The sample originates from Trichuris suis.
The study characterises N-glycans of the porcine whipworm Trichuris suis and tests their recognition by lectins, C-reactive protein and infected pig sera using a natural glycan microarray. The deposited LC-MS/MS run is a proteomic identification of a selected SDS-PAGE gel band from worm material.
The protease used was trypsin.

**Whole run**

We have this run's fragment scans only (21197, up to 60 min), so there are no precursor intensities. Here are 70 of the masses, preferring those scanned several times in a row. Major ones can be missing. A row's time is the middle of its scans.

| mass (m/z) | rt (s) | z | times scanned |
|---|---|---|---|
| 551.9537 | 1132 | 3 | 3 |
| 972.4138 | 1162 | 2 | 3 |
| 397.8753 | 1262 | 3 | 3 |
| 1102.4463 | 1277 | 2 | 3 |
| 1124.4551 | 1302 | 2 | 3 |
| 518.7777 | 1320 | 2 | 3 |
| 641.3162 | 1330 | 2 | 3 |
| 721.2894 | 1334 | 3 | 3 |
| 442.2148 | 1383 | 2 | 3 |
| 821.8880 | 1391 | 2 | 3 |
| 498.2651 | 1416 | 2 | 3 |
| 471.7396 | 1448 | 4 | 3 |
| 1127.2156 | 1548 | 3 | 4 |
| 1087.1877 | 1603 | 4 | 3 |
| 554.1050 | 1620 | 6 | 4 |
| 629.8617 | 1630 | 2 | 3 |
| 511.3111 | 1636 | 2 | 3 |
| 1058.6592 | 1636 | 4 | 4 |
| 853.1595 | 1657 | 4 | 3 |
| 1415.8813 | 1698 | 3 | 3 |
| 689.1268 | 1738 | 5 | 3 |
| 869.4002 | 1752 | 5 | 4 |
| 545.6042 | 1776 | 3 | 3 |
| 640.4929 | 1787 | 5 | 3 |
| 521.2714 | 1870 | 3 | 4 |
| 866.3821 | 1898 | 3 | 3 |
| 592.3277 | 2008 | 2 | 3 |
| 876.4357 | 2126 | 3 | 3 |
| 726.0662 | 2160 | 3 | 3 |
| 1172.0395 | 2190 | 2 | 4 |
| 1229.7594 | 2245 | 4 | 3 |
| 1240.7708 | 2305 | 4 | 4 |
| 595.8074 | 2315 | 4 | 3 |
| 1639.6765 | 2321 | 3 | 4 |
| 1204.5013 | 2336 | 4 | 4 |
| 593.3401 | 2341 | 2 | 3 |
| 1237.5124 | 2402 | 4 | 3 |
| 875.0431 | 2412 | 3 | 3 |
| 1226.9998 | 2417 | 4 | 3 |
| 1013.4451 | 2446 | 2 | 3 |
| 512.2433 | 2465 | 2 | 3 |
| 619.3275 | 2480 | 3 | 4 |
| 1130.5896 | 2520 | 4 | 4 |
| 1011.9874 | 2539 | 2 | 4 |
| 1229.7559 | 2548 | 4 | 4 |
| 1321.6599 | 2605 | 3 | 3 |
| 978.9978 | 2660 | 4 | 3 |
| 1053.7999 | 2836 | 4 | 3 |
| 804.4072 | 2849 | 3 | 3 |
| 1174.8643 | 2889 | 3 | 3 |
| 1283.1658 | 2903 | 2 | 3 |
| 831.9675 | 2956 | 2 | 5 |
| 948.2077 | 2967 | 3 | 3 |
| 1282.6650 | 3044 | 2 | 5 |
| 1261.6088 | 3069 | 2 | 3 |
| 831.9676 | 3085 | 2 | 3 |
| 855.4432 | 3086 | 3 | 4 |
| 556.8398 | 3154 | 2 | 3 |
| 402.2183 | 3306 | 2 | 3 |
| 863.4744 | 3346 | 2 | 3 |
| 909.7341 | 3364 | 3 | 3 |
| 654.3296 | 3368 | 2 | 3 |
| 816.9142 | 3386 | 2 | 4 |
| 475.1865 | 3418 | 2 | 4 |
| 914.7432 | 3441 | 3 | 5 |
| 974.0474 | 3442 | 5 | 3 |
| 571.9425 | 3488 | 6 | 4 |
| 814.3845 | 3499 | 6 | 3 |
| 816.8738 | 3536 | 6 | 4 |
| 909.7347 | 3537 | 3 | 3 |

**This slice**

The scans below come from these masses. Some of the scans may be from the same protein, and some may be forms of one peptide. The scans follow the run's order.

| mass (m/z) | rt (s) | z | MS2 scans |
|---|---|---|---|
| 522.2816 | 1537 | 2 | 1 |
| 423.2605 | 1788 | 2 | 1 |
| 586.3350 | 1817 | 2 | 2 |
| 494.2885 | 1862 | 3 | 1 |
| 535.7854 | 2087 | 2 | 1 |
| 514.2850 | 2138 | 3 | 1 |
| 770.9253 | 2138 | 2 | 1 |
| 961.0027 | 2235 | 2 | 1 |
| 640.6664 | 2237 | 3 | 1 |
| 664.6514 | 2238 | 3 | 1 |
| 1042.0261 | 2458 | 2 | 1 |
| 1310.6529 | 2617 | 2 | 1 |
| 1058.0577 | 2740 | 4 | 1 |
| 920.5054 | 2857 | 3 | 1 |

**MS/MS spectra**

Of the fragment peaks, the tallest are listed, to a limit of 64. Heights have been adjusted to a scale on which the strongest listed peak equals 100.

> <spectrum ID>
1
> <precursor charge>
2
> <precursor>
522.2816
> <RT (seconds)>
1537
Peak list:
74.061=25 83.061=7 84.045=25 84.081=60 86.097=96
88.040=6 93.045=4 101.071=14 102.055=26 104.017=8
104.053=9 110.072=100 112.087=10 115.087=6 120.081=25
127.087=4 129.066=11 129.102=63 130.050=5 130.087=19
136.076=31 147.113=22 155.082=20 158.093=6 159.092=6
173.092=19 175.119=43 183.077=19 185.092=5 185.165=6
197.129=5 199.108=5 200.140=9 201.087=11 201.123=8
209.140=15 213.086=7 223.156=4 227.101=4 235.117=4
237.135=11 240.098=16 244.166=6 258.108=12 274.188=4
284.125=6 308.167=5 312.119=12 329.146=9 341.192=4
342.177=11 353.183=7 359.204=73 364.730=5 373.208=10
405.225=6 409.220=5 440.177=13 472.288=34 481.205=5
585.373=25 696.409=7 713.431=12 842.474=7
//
Identified fragments:
175.119  y1
359.204  y3
472.288  y4
585.373  y5
713.431  y6
842.474  y7
201.087  b2
158.093  y1-NH3
341.192  y3-H2O
342.177  y3-NH3
696.409  y6-NH3
183.077  b2-H2O
312.119  b3-H2O
440.177  b4-H2O
102.055  a1
173.092  a2
329.146  AEQ internal
84.045  Imm-E-H2O
86.097  Imm-L/I
101.071  Imm-Q
112.087  Imm-R-NH3
Best candidate: EAEQLLPSR with an M+1 precursor
ID confidence: very strong, 99%
Protein: Aspartate aminotransferase (M513_05696, A0A085M886)

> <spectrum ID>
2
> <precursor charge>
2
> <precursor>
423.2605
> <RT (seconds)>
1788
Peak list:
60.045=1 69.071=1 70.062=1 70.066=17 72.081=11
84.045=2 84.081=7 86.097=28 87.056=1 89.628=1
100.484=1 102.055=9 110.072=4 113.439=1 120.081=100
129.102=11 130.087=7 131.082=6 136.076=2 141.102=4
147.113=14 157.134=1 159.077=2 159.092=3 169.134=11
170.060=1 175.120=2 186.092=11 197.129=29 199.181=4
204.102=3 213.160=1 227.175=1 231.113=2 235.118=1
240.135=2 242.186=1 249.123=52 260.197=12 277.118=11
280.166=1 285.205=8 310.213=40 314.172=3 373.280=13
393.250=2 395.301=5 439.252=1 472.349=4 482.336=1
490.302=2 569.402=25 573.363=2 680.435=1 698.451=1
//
Identified fragments:
147.113  y1
260.197  y2
373.280  y3
573.363  y5
159.077  b2
129.102  y1-H2O
130.087  y1-NH3
242.186  y2-H2O
60.045  a1
131.082  a2
84.045  Imm-E-H2O
84.081  Imm-K-NH3
86.097  Imm-L/I
102.055  Imm-E
Best candidate: SAIEAILK with an M+1 precursor
ID confidence: moderate, 80%
Other possibilities: something unlisted (very weak, 20%)
Protein: glucuronosyltransferase (M513_04904, A0A085MA81), if the peptide is right

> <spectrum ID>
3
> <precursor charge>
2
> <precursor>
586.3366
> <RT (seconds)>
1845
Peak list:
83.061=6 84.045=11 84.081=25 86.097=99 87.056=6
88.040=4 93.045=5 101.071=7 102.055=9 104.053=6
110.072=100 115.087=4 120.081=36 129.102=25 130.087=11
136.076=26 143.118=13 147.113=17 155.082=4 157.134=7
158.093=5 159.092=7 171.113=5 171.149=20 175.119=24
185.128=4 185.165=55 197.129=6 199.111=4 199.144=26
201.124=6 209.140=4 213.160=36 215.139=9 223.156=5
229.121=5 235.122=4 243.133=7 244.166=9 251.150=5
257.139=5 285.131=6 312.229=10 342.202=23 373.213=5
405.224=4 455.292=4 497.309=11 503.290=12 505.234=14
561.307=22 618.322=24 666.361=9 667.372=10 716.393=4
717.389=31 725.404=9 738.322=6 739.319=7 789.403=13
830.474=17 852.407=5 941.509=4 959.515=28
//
Identified fragments:
175.119  y1
505.234  y4
618.322  y5
717.389  y6
830.474  y7
959.515  y8
213.160  b2
342.202  b3
455.292  b4
158.093  y1-NH3
941.509  y8-H2O
185.165  a2
84.045  Imm-E-H2O
86.097  Imm-L/I
87.056  Imm-N
102.055  Imm-E
Best candidate: LVEIVLSNER
ID confidence: strong, 95%
Protein: Aspartate aminotransferase (M513_05696, A0A085M886)

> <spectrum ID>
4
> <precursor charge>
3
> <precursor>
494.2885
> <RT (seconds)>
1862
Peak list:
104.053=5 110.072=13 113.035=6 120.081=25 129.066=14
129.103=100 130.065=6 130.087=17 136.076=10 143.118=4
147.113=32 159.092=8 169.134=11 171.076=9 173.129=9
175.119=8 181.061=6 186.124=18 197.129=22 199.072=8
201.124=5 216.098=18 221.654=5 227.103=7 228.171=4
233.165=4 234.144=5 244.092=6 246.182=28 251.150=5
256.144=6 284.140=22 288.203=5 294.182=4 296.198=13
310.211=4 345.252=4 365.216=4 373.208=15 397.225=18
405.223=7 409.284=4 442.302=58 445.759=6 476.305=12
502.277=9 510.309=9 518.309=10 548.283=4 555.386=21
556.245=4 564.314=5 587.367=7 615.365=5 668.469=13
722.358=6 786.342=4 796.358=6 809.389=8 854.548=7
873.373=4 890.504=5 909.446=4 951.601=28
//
Identified fragments:
147.113  y1
246.182  y2
345.252  y3
173.129  y3++
442.302  y4
221.654  y4++
555.386  y5
668.469  y6
854.548  y7
951.601  y8
476.305  y8++
216.098  b2
129.103  y1-H2O
130.087  y1-NH3
228.171  y2-H2O
199.072  b2-NH3
796.358  b7-NH3
909.446  b8-NH3
296.198  PVV internal
310.211  LPV internal
397.225  PWI internal
409.284  LPVV internal
510.309  PWIL internal
159.092  Imm-W
Best candidate: TNEGKPWILPVVK
ID confidence: very strong, 99%
Protein: Aspartate aminotransferase (M513_05696, A0A085M886)

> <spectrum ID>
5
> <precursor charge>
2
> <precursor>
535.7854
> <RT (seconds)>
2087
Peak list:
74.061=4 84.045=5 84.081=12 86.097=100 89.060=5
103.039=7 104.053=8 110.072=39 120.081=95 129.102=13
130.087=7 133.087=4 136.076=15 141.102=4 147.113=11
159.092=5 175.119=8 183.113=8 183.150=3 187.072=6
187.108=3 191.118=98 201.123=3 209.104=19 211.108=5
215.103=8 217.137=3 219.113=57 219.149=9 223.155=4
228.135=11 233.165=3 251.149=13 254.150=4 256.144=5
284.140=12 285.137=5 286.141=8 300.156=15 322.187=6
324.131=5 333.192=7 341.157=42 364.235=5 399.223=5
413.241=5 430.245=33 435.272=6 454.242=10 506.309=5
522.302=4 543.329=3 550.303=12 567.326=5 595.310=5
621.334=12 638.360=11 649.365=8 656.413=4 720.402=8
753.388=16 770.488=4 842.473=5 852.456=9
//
Identified fragments:
341.157  y3
454.242  y4
567.326  y5
638.360  y6
753.388  y7
852.456  y8
219.113  b2
187.072  y2-NH3
324.131  y3-NH3
550.303  y5-NH3
621.334  y6-NH3
191.118  a2
187.108  VD-CO internal
209.104  HA internal
215.103  VD internal
223.155  LH-CO internal
251.149  LH internal
286.141  VDA internal
300.156  DAL internal
322.187  LHA internal
364.235  LLH internal
399.223  VDAL internal
413.241  DALL internal
435.272  ALLH internal
86.097  Imm-L/I
110.072  Imm-H
120.081  Imm-F
Best candidate: AFVDALLHAN
ID confidence: very strong, 99%
Protein: Aspartate aminotransferase (M513_05696, A0A085M886)

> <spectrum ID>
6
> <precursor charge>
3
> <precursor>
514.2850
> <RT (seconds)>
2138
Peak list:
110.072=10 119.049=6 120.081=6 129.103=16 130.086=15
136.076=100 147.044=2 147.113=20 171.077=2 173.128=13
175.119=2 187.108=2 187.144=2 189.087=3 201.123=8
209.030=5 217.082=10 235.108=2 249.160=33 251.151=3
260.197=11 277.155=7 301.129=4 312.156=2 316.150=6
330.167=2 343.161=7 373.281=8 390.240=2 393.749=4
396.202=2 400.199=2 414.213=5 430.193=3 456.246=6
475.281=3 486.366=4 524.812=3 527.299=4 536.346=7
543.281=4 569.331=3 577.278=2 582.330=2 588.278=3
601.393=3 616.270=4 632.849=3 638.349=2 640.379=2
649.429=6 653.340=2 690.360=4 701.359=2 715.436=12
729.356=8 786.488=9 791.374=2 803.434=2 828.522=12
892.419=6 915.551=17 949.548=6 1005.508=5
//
Identified fragments:
147.113  y1
260.197  y2
373.281  y3
187.144  y3++
536.346  y4
649.429  y5
786.488  y6
393.749  y6++
949.548  y7
475.281  y7++
524.812  y8++
582.330  y9++
632.849  y10++
277.155  b2
892.419  b7
1005.508  b8
129.103  y1-H2O
130.086  y1-NH3
249.160  a2
189.087  TD-CO internal
217.082  TD internal
251.151  HI internal
301.129  YH internal
312.156  LTD-H2O internal
316.150  TDV internal
330.167  LTD internal
390.240  IYL internal
400.199  VYH internal
414.213  YHI internal
527.299  HIYL internal
577.278  YHIY internal
110.072  Imm-H
136.076  Imm-Y
Best candidate: YLTDVYHIYLLK
ID confidence: very strong, 99%
Protein: Aspartate aminotransferase (M513_05696, A0A085M886)
Further peaks fit a co-eluting peptide: LSLNDIIIK, 2+, precursor 514.82. Ions: b2 201.123, y4 486.366, b5 543.281, y5 601.393, y6 715.436, y7 828.522, y8 915.551

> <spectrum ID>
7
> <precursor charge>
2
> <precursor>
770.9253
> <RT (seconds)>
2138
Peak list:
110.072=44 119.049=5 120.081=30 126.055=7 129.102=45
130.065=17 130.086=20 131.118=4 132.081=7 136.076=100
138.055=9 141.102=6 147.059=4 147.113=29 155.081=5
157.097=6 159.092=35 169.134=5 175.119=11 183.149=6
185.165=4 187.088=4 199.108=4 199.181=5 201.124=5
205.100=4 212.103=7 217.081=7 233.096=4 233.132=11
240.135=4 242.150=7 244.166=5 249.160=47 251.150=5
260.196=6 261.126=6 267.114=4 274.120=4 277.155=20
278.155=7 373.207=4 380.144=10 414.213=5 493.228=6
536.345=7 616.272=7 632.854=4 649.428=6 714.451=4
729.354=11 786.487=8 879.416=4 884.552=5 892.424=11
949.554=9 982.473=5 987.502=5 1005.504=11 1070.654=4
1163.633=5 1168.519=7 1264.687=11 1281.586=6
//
Same neutral mass as scan 6, at another charge and at about the same time. Shared peaks include that scan's b8, y1, y2, y4, y5, y6, y7 and y10++.
Identified fragments:
147.113  y1
260.196  y2
536.345  y4
649.428  y5
786.487  y6
949.554  y7
1163.633  y9
1264.687  y10
632.854  y10++
277.155  b2
493.228  b4
892.424  b7
1005.504  b8
129.102  y1-H2O
130.086  y1-NH3
987.502  b8-H2O
249.160  a2
217.081  TD internal
251.150  HI internal
414.213  YHI internal
110.072  Imm-H
136.076  Imm-Y
Best candidate: YLTDVYHIYLLK
ID confidence: very strong, 99%
Protein: Aspartate aminotransferase (M513_05696, A0A085M886)

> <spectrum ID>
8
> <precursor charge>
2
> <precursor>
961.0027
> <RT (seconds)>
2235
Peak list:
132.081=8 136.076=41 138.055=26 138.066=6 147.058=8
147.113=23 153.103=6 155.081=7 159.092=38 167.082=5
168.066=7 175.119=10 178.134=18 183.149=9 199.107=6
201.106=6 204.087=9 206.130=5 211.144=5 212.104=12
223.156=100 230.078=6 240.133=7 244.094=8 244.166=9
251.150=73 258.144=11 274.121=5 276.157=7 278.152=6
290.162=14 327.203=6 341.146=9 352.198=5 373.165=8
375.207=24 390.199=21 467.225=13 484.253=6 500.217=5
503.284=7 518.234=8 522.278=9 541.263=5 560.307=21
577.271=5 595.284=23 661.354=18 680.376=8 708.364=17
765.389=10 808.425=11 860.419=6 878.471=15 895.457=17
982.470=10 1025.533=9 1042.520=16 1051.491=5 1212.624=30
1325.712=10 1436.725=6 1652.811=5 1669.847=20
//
Identified fragments:
147.113  y1
276.157  y2
390.199  y3
503.284  y4
560.307  y5
661.354  y6
808.425  y7
895.457  y8
1042.520  y9
1212.624  y11
1325.712  y12
1669.847  y15
251.150  b2
352.198  b3
467.225  b4
595.284  b5
708.364  b6
765.389  b7
878.471  b8
1025.533  b9
258.144  y2-H2O
1436.725  y13-NH3
1652.811  y15-NH3
577.271  b5-H2O
223.156  a2
680.376  a6
244.094  DQ internal
Best candidate: HITDQIGLFSFTGLNEK with an M+1 precursor
ID confidence: very strong, 99%
Protein: Aspartate aminotransferase (M513_05696, A0A085M886)

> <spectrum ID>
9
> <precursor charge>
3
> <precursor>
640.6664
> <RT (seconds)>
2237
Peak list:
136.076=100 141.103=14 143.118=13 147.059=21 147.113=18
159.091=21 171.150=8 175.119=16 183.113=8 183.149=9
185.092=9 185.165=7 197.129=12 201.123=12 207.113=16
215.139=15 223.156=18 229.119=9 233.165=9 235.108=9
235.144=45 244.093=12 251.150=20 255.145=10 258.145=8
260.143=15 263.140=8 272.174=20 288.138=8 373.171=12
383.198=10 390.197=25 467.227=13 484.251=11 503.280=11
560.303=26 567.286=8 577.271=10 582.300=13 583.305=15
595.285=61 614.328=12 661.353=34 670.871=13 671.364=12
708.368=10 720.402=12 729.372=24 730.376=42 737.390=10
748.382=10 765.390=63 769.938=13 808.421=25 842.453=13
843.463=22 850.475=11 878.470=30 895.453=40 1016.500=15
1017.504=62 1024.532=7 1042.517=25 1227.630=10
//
Identified fragments:
147.113  y1
390.197  y3
503.280  y4
560.303  y5
661.353  y6
808.421  y7
895.453  y8
1042.517  y9
251.150  b2
467.227  b4
595.285  b5
708.368  b6
765.390  b7
383.198  b7++
878.470  b8
258.145  y2-H2O
373.171  y3-NH3
577.271  b5-H2O
223.156  a2
567.286  a5
737.390  a7
850.475  a8
Best candidate: HITDQIGLFSFTGLNEK
ID confidence: very strong, 99%
Protein: Aspartate aminotransferase (M513_05696, A0A085M886)

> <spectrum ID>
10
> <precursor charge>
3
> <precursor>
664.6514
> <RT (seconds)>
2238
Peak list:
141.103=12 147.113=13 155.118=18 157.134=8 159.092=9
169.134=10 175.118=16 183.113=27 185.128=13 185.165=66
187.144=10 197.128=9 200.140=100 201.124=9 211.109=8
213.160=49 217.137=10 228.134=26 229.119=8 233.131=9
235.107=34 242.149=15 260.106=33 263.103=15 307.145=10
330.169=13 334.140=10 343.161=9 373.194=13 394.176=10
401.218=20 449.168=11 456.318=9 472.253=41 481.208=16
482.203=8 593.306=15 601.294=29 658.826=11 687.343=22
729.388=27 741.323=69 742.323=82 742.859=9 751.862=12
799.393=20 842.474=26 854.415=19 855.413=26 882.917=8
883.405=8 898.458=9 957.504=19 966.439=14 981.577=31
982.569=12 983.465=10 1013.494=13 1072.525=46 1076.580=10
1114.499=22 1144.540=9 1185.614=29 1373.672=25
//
Identified fragments:
175.118  y1
401.218  y3
472.253  y4
601.294  y5
729.388  y6
842.474  y7
957.504  y8
1072.525  y9
1185.614  y10
593.306  y10++
658.826  y11++
1373.672  y12
687.343  y12++
751.862  y13++
882.917  y15++
228.134  b2
343.161  b3
742.859  y13-H2O++
211.109  b2-NH3
200.140  a2
334.140  FEG internal
449.168  DFEG internal
Best candidate: NIDFEGMIDDLKEAPER
ID confidence: very strong, 99%
Protein: Aspartate aminotransferase (M513_05696, A0A085M886)

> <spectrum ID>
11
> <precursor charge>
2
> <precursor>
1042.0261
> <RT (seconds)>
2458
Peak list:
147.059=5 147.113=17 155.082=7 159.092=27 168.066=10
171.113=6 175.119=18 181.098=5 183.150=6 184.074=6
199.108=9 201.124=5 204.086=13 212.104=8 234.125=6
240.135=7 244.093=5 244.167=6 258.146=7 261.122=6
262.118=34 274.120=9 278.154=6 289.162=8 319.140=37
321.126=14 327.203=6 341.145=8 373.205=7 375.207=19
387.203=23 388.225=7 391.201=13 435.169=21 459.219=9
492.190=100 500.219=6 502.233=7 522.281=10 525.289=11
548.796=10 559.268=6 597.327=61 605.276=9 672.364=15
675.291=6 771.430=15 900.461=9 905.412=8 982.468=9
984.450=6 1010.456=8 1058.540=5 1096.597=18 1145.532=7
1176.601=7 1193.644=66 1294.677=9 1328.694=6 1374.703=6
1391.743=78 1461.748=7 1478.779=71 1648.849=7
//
Identified fragments:
175.119  y1
289.162  y2
388.225  y3
525.289  y4
672.364  y5
771.430  y6
900.461  y7
1096.597  y9
548.796  y9++
1193.644  y10
597.327  y10++
1294.677  y11
1391.743  y12
1478.779  y13
321.126  b2
435.169  b3
492.190  b4
605.276  b5
1176.601  y10-NH3
1374.703  y12-NH3
1461.748  y13-NH3
675.291  b6-NH3
171.113  GI internal
181.098  PT-H2O internal
199.108  PT internal
201.124  IS internal
234.125  FN-CO internal
240.135  GIS-H2O internal
258.146  GIS internal
262.118  FN internal
319.140  FNG internal
Best candidate: (+42.01)-MFNGISPTPPVEVFHVNR
ID confidence: very strong, 99%
Protein: Aspartate aminotransferase (M513_05696, A0A085M886)

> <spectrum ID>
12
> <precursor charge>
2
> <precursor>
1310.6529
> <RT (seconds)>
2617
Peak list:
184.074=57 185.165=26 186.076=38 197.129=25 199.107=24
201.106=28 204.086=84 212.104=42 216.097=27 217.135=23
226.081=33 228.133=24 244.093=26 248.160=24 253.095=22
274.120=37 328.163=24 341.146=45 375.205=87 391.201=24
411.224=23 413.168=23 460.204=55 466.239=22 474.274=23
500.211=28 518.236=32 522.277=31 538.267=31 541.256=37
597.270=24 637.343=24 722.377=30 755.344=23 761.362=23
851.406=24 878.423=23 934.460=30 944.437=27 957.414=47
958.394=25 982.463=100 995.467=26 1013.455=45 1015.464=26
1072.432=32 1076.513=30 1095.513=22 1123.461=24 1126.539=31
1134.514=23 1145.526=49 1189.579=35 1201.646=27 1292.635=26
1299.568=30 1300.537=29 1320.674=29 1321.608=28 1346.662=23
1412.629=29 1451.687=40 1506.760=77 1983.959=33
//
Identified fragments:
466.239  y3
1013.455  y8
1126.539  y9
1506.760  y13
1983.959  y17
538.267  b5
637.343  b6
944.437  b8
1015.464  b9
Best candidate: SLHEAVC(+57.02)FAVPLVAIPMFGDQYR
ID confidence: strong, 90%
Protein: glucuronosyltransferase (M513_04904, A0A085MA81)

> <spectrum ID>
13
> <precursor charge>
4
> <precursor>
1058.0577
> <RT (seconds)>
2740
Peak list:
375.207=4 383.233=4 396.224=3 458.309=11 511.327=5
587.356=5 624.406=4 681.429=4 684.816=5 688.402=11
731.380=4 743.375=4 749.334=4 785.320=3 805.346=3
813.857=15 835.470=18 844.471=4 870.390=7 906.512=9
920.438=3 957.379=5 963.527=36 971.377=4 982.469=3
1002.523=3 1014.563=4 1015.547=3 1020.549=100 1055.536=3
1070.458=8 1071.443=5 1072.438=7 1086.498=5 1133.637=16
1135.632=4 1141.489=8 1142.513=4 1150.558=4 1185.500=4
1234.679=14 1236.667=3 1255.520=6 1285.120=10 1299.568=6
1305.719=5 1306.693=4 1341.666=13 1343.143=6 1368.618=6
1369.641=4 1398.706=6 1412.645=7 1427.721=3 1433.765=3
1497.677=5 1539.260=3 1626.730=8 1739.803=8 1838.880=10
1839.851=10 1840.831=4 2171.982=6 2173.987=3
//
Identified fragments: no ion series assigned
Best candidate: no peptide assigned

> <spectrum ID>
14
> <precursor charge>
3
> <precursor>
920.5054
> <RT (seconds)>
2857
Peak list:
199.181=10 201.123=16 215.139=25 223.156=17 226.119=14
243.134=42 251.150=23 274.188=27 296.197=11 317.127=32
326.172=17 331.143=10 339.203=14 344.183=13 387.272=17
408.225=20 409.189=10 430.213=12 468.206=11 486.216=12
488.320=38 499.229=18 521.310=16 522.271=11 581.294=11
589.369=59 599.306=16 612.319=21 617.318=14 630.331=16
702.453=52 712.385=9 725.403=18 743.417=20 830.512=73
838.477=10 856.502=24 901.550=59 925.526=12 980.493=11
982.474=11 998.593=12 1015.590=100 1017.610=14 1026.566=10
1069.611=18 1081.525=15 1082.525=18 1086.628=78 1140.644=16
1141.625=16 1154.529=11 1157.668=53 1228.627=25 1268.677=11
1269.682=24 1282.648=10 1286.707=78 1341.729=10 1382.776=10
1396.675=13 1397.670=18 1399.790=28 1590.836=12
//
Identified fragments:
274.188  y2
387.272  y3
488.320  y4
589.369  y5
702.453  y6
830.512  y7
901.550  y8
1015.590  y9
1086.628  y10
1157.668  y11
1286.707  y12
1399.790  y13
317.127  b3
430.213  b4
630.331  b6
743.417  b7
856.502  b8
1069.611  y10-NH3
1140.644  y11-NH3
1269.682  y12-NH3
1382.776  y13-NH3
612.319  b6-H2O
725.403  b7-H2O
925.526  b9-H2O
1228.627  b12-H2O
201.123  LS internal
215.139  LT internal
243.134  IE internal
331.143  GC(+57.02)L internal
Best candidate: VGC(+57.02)LSILLSSESLIEAANAQLTTIVR with an M+1 precursor
ID confidence: very strong, 99%
Protein: Aspartate aminotransferase (M513_05696, A0A085M886)

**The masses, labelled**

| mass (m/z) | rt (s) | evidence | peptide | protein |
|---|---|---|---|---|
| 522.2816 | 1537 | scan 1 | EAEQLLPSR with an M+1 precursor | Aspartate aminotransferase (A0A085M886) |
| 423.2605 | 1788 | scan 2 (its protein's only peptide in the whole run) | SAIEAILK with an M+1 precursor (uncertain) | glucuronosyltransferase (A0A085MA81), if the peptide is right (rests on one peptide) |
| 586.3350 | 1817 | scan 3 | LVEIVLSNER | Aspartate aminotransferase (A0A085M886) |
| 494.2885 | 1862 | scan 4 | TNEGKPWILPVVK | Aspartate aminotransferase (A0A085M886) |
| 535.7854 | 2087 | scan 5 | AFVDALLHAN | Aspartate aminotransferase (A0A085M886) |
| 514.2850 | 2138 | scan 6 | YLTDVYHIYLLK | Aspartate aminotransferase (A0A085M886) |
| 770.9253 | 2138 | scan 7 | YLTDVYHIYLLK | Aspartate aminotransferase (A0A085M886) |
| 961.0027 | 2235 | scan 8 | HITDQIGLFSFTGLNEK with an M+1 precursor | Aspartate aminotransferase (A0A085M886) |
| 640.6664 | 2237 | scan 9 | HITDQIGLFSFTGLNEK | Aspartate aminotransferase (A0A085M886) |
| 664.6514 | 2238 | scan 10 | NIDFEGMIDDLKEAPER | Aspartate aminotransferase (A0A085M886) |
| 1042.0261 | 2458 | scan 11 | (+42.01)-MFNGISPTPPVEVFHVNR | Aspartate aminotransferase (A0A085M886) |
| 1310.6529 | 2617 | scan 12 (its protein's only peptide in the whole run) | SLHEAVC(+57.02)FAVPLVAIPMFGDQYR | glucuronosyltransferase (A0A085MA81) (rests on one peptide) |
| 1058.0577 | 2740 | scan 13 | not assigned | - |
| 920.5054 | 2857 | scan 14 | VGC(+57.02)LSILLSSESLIEAANAQLTTIVR with an M+1 precursor | Aspartate aminotransferase (A0A085M886) |

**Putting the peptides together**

- Scans 1, 3, 4, 5, 6, 7, 8, 9, 10, 11 and 14: 9 peptides of Aspartate aminotransferase (M513_05696, A0A085M886). These scans cover residues 1-18, 38-59, 157-173, 257-282, 295-304, 342-358, 362-373 and 393-402 of its 402 residues.